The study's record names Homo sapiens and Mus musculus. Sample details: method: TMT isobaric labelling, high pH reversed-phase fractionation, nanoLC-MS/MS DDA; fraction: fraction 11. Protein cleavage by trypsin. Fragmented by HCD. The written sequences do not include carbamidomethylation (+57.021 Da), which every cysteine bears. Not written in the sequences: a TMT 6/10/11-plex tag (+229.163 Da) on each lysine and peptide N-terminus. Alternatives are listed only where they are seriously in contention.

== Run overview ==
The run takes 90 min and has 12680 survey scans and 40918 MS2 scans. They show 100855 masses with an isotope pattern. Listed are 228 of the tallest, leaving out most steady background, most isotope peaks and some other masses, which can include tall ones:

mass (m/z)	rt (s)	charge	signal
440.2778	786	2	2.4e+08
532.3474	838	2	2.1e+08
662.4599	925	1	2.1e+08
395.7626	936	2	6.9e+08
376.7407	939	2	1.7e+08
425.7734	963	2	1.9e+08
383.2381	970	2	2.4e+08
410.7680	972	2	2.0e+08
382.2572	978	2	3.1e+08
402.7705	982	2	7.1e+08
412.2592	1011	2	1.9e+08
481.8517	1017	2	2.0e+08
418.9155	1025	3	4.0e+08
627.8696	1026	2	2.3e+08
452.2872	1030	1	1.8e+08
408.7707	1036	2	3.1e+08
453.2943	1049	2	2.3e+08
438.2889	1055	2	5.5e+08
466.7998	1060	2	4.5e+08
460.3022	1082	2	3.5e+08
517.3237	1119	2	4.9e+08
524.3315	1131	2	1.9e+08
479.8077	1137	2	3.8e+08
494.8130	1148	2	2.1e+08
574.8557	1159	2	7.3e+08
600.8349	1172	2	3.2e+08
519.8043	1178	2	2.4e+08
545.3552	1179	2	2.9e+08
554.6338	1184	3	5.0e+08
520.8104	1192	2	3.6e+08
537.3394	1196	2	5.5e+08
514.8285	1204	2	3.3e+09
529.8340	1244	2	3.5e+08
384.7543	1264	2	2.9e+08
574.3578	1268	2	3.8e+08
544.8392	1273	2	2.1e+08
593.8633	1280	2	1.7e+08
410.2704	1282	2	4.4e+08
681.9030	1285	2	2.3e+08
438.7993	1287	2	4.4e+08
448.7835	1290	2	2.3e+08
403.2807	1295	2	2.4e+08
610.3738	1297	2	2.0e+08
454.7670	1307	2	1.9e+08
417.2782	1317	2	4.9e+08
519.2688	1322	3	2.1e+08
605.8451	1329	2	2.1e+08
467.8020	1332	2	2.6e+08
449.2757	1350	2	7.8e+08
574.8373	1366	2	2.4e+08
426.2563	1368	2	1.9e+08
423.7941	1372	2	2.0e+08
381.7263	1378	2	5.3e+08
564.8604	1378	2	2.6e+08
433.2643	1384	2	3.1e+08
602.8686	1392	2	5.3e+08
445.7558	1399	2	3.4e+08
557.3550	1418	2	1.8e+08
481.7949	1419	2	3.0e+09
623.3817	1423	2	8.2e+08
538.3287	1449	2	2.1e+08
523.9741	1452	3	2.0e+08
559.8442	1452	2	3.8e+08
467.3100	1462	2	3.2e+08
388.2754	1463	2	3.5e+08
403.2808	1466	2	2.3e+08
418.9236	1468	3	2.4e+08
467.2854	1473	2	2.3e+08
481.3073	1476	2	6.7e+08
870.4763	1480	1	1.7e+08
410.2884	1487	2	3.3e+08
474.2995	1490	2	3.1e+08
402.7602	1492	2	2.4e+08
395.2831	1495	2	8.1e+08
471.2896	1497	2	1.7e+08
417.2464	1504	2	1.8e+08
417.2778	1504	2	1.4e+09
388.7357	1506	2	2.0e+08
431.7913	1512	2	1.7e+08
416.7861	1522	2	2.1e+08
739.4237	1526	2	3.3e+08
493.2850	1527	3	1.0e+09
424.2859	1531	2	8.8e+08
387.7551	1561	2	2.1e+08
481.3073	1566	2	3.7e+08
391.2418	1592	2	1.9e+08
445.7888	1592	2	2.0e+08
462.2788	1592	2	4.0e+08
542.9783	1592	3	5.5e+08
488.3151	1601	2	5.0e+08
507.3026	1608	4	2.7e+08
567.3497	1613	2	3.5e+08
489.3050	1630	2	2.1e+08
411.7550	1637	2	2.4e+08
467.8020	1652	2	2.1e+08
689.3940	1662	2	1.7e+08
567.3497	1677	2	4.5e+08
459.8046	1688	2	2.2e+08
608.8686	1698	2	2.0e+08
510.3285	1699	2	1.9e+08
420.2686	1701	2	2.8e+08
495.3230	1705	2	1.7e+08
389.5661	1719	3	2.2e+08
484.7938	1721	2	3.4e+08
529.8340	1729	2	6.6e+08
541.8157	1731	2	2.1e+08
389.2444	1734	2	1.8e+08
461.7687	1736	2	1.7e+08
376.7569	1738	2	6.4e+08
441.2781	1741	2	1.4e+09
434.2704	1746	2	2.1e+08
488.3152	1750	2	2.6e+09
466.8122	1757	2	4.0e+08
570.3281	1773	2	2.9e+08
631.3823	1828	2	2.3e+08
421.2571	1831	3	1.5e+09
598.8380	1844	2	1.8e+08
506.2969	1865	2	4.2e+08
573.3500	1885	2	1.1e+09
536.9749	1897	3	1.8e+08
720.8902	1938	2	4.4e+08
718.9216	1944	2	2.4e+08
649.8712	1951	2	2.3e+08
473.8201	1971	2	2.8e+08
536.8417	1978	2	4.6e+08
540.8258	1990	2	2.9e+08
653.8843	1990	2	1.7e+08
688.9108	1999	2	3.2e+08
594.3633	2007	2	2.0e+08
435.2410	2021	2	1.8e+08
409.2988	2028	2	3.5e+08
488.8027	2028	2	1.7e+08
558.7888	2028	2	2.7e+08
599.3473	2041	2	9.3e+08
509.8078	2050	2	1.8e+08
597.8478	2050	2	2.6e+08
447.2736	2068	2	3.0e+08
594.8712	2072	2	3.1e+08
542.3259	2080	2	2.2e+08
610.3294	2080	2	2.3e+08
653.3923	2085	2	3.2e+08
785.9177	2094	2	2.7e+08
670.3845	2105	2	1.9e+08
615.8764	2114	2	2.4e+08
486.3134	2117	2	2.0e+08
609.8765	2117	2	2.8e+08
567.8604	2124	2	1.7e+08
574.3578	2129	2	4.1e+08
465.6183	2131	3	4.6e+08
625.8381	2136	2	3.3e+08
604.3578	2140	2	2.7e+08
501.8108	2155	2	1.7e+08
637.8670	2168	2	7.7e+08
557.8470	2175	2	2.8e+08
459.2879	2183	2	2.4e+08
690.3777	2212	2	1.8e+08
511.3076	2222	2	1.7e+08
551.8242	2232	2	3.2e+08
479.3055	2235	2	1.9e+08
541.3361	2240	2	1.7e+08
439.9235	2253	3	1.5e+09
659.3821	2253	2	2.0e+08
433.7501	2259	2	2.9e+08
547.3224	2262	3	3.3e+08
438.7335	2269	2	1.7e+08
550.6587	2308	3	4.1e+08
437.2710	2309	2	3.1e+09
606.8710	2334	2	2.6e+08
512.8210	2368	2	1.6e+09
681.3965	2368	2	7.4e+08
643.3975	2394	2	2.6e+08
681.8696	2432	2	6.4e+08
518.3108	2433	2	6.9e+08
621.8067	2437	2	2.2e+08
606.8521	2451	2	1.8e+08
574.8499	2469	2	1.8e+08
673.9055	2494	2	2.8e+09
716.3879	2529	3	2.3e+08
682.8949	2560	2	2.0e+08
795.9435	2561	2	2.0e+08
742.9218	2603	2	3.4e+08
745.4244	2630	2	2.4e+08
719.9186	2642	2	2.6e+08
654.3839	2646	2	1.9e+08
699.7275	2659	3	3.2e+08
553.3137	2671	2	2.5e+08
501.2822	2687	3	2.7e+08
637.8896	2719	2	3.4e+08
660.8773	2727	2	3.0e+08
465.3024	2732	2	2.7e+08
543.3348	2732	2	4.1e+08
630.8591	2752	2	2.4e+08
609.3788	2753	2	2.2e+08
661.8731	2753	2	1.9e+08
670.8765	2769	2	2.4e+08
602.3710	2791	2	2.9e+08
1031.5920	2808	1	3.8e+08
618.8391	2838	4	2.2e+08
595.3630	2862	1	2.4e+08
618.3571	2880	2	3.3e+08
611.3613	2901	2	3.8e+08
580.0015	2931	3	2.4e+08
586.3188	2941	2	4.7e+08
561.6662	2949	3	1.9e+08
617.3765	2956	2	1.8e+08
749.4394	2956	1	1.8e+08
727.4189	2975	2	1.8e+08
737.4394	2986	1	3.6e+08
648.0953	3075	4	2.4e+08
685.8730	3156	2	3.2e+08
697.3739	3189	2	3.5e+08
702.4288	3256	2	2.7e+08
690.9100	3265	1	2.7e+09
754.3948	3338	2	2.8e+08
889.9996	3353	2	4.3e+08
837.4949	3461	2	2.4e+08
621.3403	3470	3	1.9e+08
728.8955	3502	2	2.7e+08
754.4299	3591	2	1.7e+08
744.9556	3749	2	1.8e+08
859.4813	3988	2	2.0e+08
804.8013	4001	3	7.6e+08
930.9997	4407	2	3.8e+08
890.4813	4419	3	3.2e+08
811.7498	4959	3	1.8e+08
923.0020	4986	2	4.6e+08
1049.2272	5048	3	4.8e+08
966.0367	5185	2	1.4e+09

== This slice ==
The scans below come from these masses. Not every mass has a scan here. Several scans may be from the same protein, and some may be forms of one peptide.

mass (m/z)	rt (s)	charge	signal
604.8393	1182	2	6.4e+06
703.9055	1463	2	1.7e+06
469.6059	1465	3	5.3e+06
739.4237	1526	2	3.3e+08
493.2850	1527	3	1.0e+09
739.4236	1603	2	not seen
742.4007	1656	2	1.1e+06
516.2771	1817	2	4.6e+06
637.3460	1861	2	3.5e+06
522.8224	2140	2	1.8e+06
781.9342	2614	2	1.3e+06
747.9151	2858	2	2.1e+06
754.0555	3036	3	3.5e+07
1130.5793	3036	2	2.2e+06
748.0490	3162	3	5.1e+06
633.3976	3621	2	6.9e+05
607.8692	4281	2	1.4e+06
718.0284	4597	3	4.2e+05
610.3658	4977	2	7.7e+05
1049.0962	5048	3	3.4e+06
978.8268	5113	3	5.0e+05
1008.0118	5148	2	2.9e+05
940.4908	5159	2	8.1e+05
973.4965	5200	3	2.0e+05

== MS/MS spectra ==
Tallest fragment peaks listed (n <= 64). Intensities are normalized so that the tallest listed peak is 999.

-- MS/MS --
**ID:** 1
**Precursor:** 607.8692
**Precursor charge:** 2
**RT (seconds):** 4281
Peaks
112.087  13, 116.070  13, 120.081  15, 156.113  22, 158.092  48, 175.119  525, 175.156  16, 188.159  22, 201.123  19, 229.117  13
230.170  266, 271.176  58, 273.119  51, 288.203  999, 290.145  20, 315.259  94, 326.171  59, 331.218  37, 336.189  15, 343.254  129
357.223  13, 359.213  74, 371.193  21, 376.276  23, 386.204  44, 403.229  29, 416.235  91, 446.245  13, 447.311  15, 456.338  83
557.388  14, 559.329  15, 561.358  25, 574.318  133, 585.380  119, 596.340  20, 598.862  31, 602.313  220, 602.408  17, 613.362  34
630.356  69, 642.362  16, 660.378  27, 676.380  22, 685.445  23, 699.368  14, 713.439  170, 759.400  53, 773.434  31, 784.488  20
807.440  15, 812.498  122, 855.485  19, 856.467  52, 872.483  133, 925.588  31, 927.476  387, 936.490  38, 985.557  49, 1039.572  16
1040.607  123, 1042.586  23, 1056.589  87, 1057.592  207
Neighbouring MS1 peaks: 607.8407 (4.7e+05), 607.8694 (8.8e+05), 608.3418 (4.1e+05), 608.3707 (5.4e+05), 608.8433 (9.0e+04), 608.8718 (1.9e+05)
Plausible peptides: {"IIEQVLDR": 0.99}
Marked peaks:
112.087  Imm-R-17
158.092  y1-17
175.119  y1
230.170  tag ion
273.119  y2-17
290.145  y2
315.259  a1
343.254  b1
371.193  y6-18^2
386.204  y3-17
403.229  y3
456.338  b2
557.388  a3
585.380  b3
598.862  precursor-18^2
630.356  y5
685.445  a4
713.439  b4
759.400  y6
872.483  y7
925.588  b6
1040.607  b7

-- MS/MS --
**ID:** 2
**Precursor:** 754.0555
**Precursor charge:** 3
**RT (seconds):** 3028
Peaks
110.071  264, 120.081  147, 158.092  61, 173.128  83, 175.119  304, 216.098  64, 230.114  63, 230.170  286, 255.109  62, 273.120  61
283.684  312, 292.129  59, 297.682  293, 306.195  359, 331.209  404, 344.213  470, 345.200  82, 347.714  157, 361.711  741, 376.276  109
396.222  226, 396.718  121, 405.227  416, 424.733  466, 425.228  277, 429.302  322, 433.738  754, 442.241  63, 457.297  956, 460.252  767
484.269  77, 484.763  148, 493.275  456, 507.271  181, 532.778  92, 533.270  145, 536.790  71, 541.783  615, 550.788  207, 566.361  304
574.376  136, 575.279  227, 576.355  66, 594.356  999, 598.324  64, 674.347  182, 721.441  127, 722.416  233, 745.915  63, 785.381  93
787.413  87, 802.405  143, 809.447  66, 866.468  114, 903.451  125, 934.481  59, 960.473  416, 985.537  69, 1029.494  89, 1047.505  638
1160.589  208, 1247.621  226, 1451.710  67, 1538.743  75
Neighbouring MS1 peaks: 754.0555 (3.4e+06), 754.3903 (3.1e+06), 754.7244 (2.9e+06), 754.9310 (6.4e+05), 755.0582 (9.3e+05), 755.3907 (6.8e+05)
Plausible peptides: {"NLHQSGFSLSGTQVDEGVR": 0.99}
Marked peaks:
110.071  Imm-H
120.081  Imm-F
158.092  y1-17
175.119  y1
216.098  internal QS
230.114  internal TQ
230.170  tag ion
255.109  internal QSG-18
273.120  internal QSG
292.129  internal SGF
297.682  b3^2
331.209  y3
344.213  b1
361.711  b4^2
396.222  b5-18^2
396.718  b5-17^2
405.227  b5^2
424.733  b6-18^2
425.228  b6-17^2
429.302  a2
433.738  b6^2
442.241  y4-18
457.297  b2
460.252  y4
507.271  b7^2
541.783  b8-18^2
550.788  b8^2
566.361  a3
575.279  y5
594.356  b3
598.324  b9-18^2
674.347  y6
722.416  b4
785.381  y7-17
802.405  y7
809.447  b5
866.468  b6
903.451  y8
960.473  y9
1029.494  y10-18
1047.505  y10
1160.589  y11
1247.621  y12
1451.710  y14
1538.743  y15

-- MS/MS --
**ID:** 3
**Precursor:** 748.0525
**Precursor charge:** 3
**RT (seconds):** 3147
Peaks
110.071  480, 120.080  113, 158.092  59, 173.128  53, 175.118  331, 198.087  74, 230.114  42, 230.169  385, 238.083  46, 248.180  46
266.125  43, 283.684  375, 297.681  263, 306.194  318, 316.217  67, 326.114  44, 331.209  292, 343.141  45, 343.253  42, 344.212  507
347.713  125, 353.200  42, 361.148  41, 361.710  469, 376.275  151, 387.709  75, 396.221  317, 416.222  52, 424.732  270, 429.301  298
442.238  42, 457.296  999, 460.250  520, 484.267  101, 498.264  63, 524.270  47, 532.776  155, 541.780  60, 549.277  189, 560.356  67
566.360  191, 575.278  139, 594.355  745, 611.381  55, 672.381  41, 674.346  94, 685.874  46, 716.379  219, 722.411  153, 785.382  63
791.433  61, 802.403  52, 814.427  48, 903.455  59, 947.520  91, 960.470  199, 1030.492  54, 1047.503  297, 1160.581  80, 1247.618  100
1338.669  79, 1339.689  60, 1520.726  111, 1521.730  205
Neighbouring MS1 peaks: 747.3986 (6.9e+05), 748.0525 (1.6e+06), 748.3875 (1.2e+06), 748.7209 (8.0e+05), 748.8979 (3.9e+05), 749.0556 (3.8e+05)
Relative to scan 2, the neutral mass is about 18.01 Da lighter. Recurring here: that scan's y5, y6, y7, y8, y9, y10, y11 and y12. Moved by the same mass, divided by the ion's charge: scan 2's b5 to 791.433, b5^2 to 396.221, b6^2 to 424.732, b7^2 to 498.264, b8^2 to 541.780.
Plausible peptides: {"NLHQS[-18.0106]GFSLSGTQVDEGVR": 0.90}
Marked peaks:
110.071  Imm-H
120.080  Imm-F
158.092  y1-17
175.118  y1
198.087  internal QS[-18.0106]
230.114  internal TQ
230.169  tag ion
266.125  internal HQ
297.681  b3^2
316.217  a1
331.209  y3
344.212  b1
353.200  b4-17^2
361.148  internal S[-18.0106]GFS
361.710  b4^2
387.709  b5-17^2
396.221  b5^2
416.222  b6-17^2
424.732  b6^2
429.301  a2
442.238  y4-18
457.296  b2
460.250  y4
498.264  b7^2
532.776  b8-18^2
541.780  b8^2
566.360  a3
575.278  y5
594.355  b3
674.346  y6
722.411  b4
785.382  y7-17
791.433  b5
802.403  y7
903.455  y8
960.470  y9
1047.503  y10
1160.581  y11
1247.618  y12
1339.689  b11
1520.726  y15

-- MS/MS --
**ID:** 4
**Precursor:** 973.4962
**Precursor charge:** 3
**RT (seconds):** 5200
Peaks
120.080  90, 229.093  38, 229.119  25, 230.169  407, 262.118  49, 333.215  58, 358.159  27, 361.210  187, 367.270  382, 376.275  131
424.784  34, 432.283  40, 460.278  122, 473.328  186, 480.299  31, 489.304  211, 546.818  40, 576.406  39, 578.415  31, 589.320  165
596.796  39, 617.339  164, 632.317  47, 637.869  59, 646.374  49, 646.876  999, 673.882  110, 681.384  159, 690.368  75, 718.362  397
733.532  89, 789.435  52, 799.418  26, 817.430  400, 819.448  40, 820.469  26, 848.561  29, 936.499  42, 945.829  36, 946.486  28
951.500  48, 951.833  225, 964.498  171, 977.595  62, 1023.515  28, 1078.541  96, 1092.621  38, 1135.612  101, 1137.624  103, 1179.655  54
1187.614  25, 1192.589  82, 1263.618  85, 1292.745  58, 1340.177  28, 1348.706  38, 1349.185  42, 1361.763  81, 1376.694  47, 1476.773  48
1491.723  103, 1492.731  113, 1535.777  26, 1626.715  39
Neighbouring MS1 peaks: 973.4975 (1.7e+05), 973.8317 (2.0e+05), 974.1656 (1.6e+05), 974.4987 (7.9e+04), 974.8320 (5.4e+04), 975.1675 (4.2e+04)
Plausible peptides: {"MVEEVFSN[+0.9840]AIDCLSDEDKK isolated at M+1": 0.85, "MVEEVFSNAIDCLSDEDKK isolated at M+2": 0.05}
Marked peaks (best match):
120.080  Imm-F
229.119  internal VE
230.169  tag ion
333.215  a1
358.159  internal VEE
361.210  b1
367.270  y2^2
376.275  y1
424.784  y3^2
432.283  a2
460.278  b2
480.299  y4-18^2
489.304  y4^2
546.818  y5^2
589.320  b3
637.869  y7-18^2
646.876  y7^2
690.368  a4
718.362  b4
733.532  y2
789.435  a5
799.418  b5-18
817.430  b5
848.561  y3
936.499  a6
946.486  b6-18
964.498  b6
977.595  y4
1092.621  y5
1179.655  y6
1292.745  y7

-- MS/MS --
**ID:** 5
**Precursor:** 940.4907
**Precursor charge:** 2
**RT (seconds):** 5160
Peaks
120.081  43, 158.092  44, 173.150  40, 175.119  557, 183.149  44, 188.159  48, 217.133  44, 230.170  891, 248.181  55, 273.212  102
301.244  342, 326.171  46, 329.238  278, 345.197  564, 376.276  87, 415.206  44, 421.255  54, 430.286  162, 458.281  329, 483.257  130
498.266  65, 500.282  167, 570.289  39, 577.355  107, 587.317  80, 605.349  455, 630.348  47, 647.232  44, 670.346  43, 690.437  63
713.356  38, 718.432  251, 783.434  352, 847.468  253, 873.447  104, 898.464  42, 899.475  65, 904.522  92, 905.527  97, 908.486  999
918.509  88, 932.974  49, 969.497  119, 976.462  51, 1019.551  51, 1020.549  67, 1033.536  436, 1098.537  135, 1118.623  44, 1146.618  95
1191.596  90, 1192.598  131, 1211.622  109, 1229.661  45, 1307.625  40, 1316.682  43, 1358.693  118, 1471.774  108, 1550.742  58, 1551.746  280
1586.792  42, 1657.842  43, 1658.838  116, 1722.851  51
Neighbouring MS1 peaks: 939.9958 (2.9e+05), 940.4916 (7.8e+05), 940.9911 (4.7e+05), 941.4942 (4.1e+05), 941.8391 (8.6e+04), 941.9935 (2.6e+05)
Plausible peptides: {"DLFIEADLM[+15.9949]SPLDR": 0.99}
Marked peaks:
120.081  Imm-F
158.092  y1-17
175.119  y1
230.170  tag ion
326.171  internal PLD
345.197  b1
430.286  a2
458.281  b2
483.257  y4-17
500.282  y4
570.289  y5-17
577.355  a3
587.317  y5
605.349  b3
670.346  y6-64
690.437  a4
718.432  b4
783.434  y7-64
847.468  b5
898.464  y8-64
908.486  precursor-64^2
918.509  b6
969.497  y9-64
1033.536  b7
1098.537  y10-64
1118.623  a8
1146.618  b8
1211.622  y11-64
1229.661  b9-64
1358.693  y12-64
1471.774  y13-64

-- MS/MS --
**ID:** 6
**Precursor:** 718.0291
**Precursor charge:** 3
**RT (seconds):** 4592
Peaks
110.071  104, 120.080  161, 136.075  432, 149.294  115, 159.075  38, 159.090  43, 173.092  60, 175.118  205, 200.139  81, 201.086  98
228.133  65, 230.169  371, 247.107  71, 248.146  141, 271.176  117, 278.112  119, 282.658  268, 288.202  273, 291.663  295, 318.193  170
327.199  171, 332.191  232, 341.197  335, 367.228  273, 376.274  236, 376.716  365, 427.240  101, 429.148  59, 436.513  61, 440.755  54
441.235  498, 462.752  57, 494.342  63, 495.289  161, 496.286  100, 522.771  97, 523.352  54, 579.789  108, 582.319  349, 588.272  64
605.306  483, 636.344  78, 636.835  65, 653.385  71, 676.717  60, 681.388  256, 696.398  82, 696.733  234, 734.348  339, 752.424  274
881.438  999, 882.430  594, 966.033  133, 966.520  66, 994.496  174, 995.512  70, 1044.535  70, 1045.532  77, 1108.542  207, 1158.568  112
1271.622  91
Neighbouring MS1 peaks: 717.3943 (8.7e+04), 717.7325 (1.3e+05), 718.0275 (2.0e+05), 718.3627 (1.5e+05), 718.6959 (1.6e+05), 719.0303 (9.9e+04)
Plausible peptides: {"HQSVAEYNIFEGMELR": 0.99}
Marked peaks:
110.071  Imm-H
120.080  Imm-F
136.075  Imm-Y
173.092  internal AE-28
175.118  y1
200.139  internal NI-28
201.086  internal AE
228.133  internal NI
230.169  tag ion
248.146  b2^2
271.176  y2-17
278.112  internal YN
282.658  b3-18^2
288.202  y2
291.663  b3^2
332.191  b4-18^2
341.197  b4^2
367.228  b1
376.716  b5^2
441.235  b6^2
495.289  b2
522.771  b7^2
579.789  b8^2
582.319  b3
605.306  y5
681.388  b4
734.348  y6
752.424  b5
994.496  y8
1044.535  b7
1045.532  b7 13C
1108.542  y9
1158.568  b8

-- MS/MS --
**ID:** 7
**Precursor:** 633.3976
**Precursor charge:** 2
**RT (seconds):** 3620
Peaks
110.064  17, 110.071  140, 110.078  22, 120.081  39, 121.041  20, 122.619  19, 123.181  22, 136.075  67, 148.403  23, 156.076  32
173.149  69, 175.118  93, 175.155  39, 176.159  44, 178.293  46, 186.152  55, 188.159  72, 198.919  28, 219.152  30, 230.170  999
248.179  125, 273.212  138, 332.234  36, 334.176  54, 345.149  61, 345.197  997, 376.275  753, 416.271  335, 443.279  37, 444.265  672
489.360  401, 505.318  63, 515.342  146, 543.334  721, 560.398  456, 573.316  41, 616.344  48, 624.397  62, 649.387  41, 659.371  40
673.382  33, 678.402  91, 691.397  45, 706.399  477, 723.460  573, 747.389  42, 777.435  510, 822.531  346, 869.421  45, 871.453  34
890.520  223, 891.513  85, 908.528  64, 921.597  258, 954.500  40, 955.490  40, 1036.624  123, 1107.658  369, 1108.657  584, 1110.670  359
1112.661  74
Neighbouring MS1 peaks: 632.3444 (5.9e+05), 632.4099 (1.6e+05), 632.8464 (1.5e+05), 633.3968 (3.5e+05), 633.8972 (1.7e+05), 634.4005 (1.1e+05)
Plausible peptides: {"DVVYALK": 0.99}
Marked peaks:
136.075  Imm-Y
230.170  tag ion
334.176  internal VYA
345.197  b1
376.275  y1
416.271  a2
444.265  b2
489.360  y2
515.342  a3
543.334  b3
560.398  y3
624.397  precursor-18^2
678.402  a4
706.399  b4
723.460  y4
777.435  b5
822.531  y5
890.520  b6
921.597  y6

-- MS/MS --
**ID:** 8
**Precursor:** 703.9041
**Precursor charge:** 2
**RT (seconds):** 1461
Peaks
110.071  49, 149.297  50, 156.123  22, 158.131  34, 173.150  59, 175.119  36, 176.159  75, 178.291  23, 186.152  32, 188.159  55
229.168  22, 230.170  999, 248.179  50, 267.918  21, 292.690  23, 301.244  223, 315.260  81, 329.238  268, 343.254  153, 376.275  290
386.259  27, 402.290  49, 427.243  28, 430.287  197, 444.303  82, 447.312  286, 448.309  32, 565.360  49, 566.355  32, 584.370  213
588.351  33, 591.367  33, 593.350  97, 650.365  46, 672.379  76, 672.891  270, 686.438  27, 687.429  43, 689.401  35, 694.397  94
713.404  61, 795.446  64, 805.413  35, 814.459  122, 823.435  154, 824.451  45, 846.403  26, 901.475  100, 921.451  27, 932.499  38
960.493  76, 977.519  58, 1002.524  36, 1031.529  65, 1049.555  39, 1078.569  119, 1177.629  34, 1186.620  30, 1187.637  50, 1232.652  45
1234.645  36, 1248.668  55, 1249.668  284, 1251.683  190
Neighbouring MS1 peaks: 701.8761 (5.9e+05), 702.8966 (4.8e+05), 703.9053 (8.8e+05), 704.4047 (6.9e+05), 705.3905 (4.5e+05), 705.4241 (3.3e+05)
Plausible peptides: {"VTYTEHAK": 0.99}
Marked peaks:
110.071  Imm-H
230.170  tag ion
301.244  a1
329.238  b1
376.275  y1
402.290  a2
430.287  b2
447.312  y2
565.360  a3
566.355  y3-18
584.370  y3
593.350  b3
694.397  b4
713.404  y4
795.446  a5
814.459  y5
823.435  b5
932.499  a6
960.493  b6
977.519  y6
1031.529  b7
1078.569  y7

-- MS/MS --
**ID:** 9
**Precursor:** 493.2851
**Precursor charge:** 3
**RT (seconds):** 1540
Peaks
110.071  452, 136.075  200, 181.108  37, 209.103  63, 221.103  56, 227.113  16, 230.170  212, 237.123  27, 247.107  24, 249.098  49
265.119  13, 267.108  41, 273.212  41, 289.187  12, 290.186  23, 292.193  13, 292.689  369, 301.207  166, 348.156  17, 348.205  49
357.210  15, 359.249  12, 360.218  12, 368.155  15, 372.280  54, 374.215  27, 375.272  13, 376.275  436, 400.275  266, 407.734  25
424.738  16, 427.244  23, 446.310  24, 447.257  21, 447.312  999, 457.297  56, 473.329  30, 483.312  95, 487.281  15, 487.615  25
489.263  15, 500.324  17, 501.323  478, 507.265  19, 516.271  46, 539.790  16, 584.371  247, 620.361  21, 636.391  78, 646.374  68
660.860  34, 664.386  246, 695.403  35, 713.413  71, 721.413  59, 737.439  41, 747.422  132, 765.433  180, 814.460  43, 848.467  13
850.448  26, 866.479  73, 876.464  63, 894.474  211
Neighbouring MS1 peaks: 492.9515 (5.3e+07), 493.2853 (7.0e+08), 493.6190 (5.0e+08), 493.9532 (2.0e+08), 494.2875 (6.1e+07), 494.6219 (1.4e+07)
Compared with scan 8, this peptide measures about 71.04 Da heavier. Recurring here: that scan's y1, y2, y3, y4 and y5. Moved by the same mass: that scan's b1 to 400.275 (b2 here), b2 to 501.323 (b3 here), b3 to 664.386 (b4 here), b4 to 765.433 (b5 here), b5 to 894.474 (b6 here).
Plausible peptides: {"AVTYTEHAK": 0.99}
Marked peaks:
110.071  Imm-H
136.075  Imm-Y
181.108  internal HA-28
209.103  internal HA
230.170  tag ion
237.123  internal TY-28
247.107  internal TY-18
249.098  internal EH-18
265.119  internal TY
267.108  internal EH
273.212  a1
292.689  y3^2
301.207  b1
348.205  y4-18^2
357.210  y4^2
359.249  y1-17
368.155  internal TEH
372.280  a2
376.275  y1
400.275  b2
407.734  y5^2
447.312  y2
473.329  a3
483.312  b3-18
487.281  precursor-18^3
487.615  precursor-18^3 13C
489.263  y6^2
501.323  b3
507.265  b7-18^2
516.271  b7^2
539.790  y7^2
584.371  y3
636.391  a4
646.374  b4-18
664.386  b4
695.403  y4-18
713.413  y4
737.439  a5
747.422  b5-18
765.433  b5
814.460  y5
866.479  a6
876.464  b6-18
894.474  b6

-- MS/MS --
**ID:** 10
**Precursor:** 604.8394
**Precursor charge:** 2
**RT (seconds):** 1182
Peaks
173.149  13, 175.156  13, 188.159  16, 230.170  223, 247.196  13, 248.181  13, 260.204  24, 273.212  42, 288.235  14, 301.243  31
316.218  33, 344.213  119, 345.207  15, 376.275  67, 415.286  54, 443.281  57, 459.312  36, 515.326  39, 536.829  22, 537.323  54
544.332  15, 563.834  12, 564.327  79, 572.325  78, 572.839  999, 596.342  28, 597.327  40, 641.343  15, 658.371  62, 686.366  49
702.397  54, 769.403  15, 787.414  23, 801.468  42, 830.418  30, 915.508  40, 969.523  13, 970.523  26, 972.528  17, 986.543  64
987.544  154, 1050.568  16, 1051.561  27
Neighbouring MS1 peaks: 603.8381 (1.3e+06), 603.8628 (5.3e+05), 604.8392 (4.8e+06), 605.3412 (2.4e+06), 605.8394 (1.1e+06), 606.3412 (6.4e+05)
Plausible peptides: unknown

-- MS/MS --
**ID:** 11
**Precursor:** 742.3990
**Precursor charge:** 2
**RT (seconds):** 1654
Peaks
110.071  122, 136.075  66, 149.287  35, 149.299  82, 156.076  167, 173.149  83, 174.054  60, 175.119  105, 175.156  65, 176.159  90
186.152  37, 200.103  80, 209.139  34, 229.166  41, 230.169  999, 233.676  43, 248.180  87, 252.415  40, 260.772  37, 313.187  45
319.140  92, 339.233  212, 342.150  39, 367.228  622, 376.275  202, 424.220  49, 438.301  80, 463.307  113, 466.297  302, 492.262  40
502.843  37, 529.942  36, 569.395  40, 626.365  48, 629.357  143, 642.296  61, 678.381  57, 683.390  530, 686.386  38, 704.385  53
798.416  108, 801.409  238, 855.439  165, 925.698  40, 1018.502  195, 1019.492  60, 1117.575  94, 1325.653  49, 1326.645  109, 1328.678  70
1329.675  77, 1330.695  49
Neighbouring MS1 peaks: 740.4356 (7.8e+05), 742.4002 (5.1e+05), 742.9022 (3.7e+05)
Plausible peptides: {"HVYGN[+0.9840]GYSK": 0.99}
Marked peaks:
110.071  Imm-H
136.075  Imm-Y
230.169  tag ion
339.233  a1
367.228  b1
376.275  y1
438.301  a2
463.307  y2
466.297  b2
626.365  y3
629.357  b3
683.390  y4
686.386  b4
798.416  y5
801.409  b5
855.439  y6
1018.502  y7
1117.575  y8

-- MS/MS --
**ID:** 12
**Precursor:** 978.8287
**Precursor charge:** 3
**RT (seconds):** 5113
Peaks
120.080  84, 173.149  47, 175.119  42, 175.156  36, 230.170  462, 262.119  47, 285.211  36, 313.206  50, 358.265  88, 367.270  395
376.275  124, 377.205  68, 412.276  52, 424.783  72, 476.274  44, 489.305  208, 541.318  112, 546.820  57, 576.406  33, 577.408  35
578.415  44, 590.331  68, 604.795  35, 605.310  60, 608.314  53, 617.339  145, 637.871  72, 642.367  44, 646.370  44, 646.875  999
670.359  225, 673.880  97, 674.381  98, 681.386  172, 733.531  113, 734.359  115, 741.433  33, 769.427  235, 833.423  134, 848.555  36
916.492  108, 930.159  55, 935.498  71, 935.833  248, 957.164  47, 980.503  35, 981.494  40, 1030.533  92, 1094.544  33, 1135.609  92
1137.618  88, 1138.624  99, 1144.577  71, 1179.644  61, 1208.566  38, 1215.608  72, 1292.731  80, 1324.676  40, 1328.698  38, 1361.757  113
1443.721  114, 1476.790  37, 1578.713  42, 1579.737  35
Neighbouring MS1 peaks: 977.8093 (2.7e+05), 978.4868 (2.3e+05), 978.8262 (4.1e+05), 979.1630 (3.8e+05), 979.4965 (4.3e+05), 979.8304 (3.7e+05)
Plausible peptides: {"M[+15.9949]VEEVFSN[+0.9840]AIDCLSDEDKK isolated at M+1": 0.85}
Marked peaks:
120.080  Imm-F
230.170  tag ion
358.265  y1-18
367.270  y2^2
376.275  y1
377.205  b1
412.276  b2-64
424.783  y3^2
476.274  b2
489.305  y4^2
541.318  b3-64
546.820  y5^2
590.331  y6^2
605.310  b3
637.871  y7-18^2
646.875  y7^2
670.359  b4-64
733.531  y2
734.359  b4
769.427  b5-64
833.423  b5
848.555  y3
916.492  b6-64
957.164  precursor-64^3
980.503  b6
1179.644  y6
1292.731  y7

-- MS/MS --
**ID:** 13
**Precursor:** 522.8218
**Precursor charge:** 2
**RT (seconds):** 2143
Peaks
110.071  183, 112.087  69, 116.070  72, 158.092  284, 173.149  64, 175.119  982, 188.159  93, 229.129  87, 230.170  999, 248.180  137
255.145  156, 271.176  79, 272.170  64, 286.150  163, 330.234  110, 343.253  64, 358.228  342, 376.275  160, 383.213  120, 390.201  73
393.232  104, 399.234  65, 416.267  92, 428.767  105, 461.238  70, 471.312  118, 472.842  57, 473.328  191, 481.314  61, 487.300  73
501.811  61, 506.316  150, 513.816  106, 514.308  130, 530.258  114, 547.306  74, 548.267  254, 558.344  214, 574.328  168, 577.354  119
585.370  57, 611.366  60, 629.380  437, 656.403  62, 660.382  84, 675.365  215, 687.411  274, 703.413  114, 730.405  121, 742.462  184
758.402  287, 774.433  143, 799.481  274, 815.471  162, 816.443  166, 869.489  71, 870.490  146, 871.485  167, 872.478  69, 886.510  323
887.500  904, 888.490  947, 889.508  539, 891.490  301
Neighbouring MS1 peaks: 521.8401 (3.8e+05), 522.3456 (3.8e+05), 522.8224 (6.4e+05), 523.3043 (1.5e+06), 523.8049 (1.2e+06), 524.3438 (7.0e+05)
Plausible peptides: {"QLSALGAR": 0.99}
Marked peaks:
112.087  Imm-R-17
158.092  y1-17
175.119  y1
229.129  y2-17
230.170  tag ion
286.150  y3-17
330.234  a1
358.228  b1
399.234  y4-17
471.312  b2
487.300  y5
513.816  precursor-18^2
514.308  precursor-17^2
558.344  b3
574.328  y6
611.366  b4-18
629.380  b4
687.411  y7
742.462  b5
799.481  b6

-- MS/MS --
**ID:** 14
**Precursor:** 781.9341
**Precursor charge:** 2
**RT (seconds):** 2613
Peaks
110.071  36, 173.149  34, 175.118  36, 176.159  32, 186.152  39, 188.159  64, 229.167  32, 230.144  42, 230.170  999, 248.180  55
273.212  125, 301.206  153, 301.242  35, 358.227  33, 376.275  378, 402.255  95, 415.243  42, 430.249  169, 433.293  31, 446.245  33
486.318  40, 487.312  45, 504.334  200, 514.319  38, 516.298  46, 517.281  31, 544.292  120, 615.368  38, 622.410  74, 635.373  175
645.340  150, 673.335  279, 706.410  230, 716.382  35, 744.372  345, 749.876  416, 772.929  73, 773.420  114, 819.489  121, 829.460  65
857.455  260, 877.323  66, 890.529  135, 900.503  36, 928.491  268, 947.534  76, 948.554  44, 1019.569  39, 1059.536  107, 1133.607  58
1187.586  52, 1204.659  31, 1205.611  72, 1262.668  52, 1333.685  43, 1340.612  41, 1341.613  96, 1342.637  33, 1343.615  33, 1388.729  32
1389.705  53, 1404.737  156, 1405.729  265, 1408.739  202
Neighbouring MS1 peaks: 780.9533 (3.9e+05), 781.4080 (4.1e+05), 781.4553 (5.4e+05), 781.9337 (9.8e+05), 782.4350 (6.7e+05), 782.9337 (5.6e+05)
Plausible peptides: {"AENEALAMQK": 0.99}
Marked peaks:
230.170  tag ion
273.212  a1
301.206  b1
376.275  y1
402.255  a2
430.249  b2
487.312  y2-17
504.334  y2
516.298  a3
544.292  b3
635.373  y3
645.340  a4
673.335  b4
706.410  y4
744.372  b5
772.929  precursor-18^2
773.420  precursor-17^2
819.489  y5
829.460  a6
857.455  b6
890.529  y6
928.491  b7
1019.569  y7
1059.536  b8
1133.607  y8
1187.586  b9
1262.668  y9

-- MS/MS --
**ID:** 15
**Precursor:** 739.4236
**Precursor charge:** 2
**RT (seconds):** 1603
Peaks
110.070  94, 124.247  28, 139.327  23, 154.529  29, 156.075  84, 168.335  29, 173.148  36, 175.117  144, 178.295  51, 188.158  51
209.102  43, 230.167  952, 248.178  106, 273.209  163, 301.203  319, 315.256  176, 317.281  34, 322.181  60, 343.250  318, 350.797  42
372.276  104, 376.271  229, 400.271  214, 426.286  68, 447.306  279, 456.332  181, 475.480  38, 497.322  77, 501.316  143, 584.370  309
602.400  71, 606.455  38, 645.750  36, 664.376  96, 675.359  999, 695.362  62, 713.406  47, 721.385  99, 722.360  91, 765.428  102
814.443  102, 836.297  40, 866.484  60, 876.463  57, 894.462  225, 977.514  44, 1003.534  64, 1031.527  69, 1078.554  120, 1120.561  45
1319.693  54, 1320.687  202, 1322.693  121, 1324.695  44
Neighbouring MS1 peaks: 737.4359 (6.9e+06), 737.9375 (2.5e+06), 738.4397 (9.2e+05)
Same neutral mass as scan 9, at another charge. The peaks in common include that scan's b4, b5, b6, y1, y2, y3, y4 and y5.
Plausible peptides: {"AVTYTEHAK": 0.99}
Marked peaks:
110.070  Imm-H
230.167  tag ion
273.209  a1
301.203  b1
372.276  a2
376.271  y1
400.271  b2
447.306  y2
501.316  b3
584.370  y3
664.376  b4
713.406  y4
765.428  b5
814.443  y5
876.463  b6-18
894.462  b6
977.514  y6
1003.534  a7
1031.527  b7
1078.554  y7

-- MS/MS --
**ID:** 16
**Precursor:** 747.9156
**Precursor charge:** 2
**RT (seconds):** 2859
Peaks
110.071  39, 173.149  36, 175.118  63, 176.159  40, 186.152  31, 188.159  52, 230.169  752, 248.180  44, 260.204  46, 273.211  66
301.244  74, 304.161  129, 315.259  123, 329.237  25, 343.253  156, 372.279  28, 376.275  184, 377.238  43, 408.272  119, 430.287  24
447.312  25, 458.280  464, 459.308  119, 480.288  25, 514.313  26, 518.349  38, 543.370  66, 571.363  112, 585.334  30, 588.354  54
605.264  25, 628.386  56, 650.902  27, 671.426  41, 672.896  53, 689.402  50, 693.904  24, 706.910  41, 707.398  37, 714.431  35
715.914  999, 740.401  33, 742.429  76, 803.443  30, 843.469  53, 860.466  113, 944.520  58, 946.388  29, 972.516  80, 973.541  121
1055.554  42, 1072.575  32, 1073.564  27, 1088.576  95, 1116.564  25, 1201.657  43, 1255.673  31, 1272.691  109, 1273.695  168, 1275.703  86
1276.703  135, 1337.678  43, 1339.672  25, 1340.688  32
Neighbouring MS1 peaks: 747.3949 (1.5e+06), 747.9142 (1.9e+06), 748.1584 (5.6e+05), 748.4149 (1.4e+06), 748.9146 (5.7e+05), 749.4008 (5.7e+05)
Plausible peptides: {"LDIGNTEM[+15.9949]K": 0.99}
Marked peaks:
230.169  tag ion
315.259  a1
343.253  b1
376.275  y1
430.287  a2
458.280  b2
459.308  y2-64
543.370  a3
571.363  b3
588.354  y3-64
628.386  b4
689.402  y4-64
714.431  a5
715.914  precursor-64^2
742.429  b5
803.443  y5-64
843.469  b6
860.466  y6-64
944.520  a7
972.516  b7
1055.554  b8-64
1088.576  y8-64

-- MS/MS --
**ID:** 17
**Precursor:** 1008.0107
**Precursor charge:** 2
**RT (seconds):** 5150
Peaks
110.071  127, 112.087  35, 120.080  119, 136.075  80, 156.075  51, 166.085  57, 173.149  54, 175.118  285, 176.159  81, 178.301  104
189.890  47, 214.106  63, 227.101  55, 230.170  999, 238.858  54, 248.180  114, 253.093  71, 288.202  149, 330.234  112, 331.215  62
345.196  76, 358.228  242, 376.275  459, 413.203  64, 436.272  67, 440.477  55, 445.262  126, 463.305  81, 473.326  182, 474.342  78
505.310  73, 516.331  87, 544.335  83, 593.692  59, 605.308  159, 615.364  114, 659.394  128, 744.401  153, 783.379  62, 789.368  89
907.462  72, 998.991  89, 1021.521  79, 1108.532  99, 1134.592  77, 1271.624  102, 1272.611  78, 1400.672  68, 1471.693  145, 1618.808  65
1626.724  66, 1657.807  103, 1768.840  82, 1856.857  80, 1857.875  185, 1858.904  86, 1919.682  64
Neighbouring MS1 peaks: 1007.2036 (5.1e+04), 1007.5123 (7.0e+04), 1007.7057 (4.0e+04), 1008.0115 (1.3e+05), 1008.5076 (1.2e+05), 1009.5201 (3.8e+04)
Relative to scan 6, the neutral mass is about 137.06 Da lighter. The peaks in common include that scan's y1, y2, y5 and y9. Shifted by that mass: scan 6's b2 to 358.228 (b1 here), b3 to 445.262 (b2 here), b4 to 544.335 (b3 here), b5 to 615.364 (b4 here), b7 to 907.462 (b6 here).
Plausible peptides: {"QSVAEYNIFEGMELR": 0.99}
Marked peaks:
112.087  Imm-R-17
120.080  Imm-F
136.075  Imm-Y
175.118  y1
230.170  tag ion
288.202  y2
330.234  a1
358.228  b1
445.262  b2
516.331  a3
544.335  b3
605.308  y5
615.364  b4
744.401  b5
907.462  b6
998.991  precursor-18^2
1021.521  b7
1108.532  y9
1134.592  b8
1271.624  y10
1400.672  y11
1471.693  y12
1657.807  y14

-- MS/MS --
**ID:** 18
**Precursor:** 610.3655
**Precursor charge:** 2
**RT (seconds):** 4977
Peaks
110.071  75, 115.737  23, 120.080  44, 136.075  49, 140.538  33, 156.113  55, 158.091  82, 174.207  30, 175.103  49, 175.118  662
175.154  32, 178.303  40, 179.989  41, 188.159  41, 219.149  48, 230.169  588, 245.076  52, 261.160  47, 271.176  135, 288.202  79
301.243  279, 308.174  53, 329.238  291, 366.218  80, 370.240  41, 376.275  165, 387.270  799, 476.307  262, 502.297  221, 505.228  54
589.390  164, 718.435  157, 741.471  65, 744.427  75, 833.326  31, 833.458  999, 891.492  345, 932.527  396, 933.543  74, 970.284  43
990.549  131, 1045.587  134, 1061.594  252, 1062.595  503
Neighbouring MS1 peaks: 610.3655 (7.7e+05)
Plausible peptides: {"VFLEN[+0.9840]VIR": 0.99}
Marked peaks:
120.080  Imm-F
158.091  y1-17
175.118  y1
230.169  tag ion
245.076  internal EN[+0.9840]
261.160  internal FL
271.176  y2-17
288.202  y2
301.243  a1
329.238  b1
370.240  y3-17
387.270  y3
476.307  b2
502.297  y4
505.228  internal FLEN[+0.9840]
589.390  b3
718.435  b4
744.427  y6
833.458  b5
891.492  y7
932.527  b6

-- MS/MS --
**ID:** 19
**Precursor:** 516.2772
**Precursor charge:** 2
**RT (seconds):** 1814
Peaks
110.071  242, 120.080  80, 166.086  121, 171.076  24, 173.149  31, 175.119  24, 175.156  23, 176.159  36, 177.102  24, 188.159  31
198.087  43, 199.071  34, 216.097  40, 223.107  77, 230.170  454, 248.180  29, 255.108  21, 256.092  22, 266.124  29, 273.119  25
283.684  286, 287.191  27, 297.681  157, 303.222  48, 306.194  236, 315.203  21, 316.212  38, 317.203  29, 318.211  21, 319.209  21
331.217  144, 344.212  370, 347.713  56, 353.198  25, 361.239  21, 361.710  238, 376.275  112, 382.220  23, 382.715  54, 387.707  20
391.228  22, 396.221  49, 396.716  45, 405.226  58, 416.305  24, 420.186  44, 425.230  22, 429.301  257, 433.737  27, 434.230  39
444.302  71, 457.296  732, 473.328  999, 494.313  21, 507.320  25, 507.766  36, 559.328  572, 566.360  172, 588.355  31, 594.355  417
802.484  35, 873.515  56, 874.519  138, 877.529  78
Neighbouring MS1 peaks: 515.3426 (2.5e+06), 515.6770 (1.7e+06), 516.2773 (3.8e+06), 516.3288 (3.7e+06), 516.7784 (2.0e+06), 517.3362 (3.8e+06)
Against scan 2, this peptide measures about 1228.60 Da lighter. Shared peaks include that scan's b1, b2, b3, b4^2, b5^2 and b6^2. Shifted by that mass: scan 2's y14 to 223.107 (y2 here).
Plausible peptides: {"NLHQSGF": 0.95}
Marked peaks:
110.071  Imm-H
120.080  Imm-F
166.086  y1
198.087  internal QS-18
216.097  internal QS
223.107  y2
230.170  tag ion
255.108  internal QSG-18
266.124  internal HQ
273.119  internal QSG
344.212  b1
353.198  b4-17^2
361.710  b4^2
396.221  b5-18^2
396.716  b5-17^2
405.226  b5^2
420.186  y4-18
429.301  a2
433.737  b6^2
457.296  b2
507.766  precursor-17^2
566.360  a3
594.355  b3

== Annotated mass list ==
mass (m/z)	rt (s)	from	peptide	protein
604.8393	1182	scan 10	no label	-
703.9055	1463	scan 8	VTYTEHAK	H4c1
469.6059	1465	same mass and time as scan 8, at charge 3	VTYTEHAK	H4c1
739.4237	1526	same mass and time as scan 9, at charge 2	AVTYTEHAK	H4c1
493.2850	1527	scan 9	AVTYTEHAK	H4c1
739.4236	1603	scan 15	AVTYTEHAK	H4c1
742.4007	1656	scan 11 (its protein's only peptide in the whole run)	HVYGN[+0.9840]GYSK	Nectin1 (rests on one peptide)
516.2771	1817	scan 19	NLHQSGF	Dpysl3 (or a close relative)
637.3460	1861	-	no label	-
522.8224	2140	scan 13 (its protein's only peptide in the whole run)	QLSALGAR	Lhx1 (or a close relative) (rests on one peptide)
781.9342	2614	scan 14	AENEALAMQK	Bcap31
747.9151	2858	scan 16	LDIGNTEM[+15.9949]K	Bcap31
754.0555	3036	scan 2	NLHQSGFSLSGTQVDEGVR	Dpysl3
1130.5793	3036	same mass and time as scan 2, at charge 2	NLHQSGFSLSGTQVDEGVR	Dpysl3
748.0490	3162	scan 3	NLHQS[-18.0106]GFSLSGTQVDEGVR	Dpysl3
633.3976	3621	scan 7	DVVYALK	H4c1
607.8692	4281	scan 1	IIEQVLDR	Vps33b
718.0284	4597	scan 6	HQSVAEYNIFEGMELR	Dpysl3
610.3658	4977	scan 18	VFLEN[+0.9840]VIR	H4c1
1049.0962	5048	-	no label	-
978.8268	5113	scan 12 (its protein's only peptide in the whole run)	M[+15.9949]VEEVFSN[+0.9840]AIDCLSDEDKK isolated at M+1	MTREX (rests on one peptide)
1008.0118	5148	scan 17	QSVAEYNIFEGMELR	Dpysl3
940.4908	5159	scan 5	DLFIEADLM[+15.9949]SPLDR	Vps33b
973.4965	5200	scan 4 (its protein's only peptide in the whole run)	MVEEVFSN[+0.9840]AIDCLSDEDKK isolated at M+1	MTREX (rests on one peptide)

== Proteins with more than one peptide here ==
- Scans 1 and 5: 2 peptides of Vacuolar protein sorting-associated protein 33B (Vps33b, P59016). These scans cover residues 38-51 and 524-531 of its 617 residues.
- Scans 2, 3, 6, 17 and 19: 4 peptides of Dihydropyrimidinase-related protein 3 (Dpysl3, Q62188). These scans cover residues 425-440 and 532-550 of its 570 residues. 1 of the peptides could also come from a close relative.
- Scans 7, 8, 9, 15 and 18: 4 peptides of Histone H4 (H4c1, P62806). These scans cover residues 61-68, 70-78 and 86-92 of its 103 residues.
- Scans 14 and 16: 2 peptides of B-cell receptor-associated protein 31 (Bcap31, Q61335). These scans cover residues 168-176 and 204-213 of its 245 residues.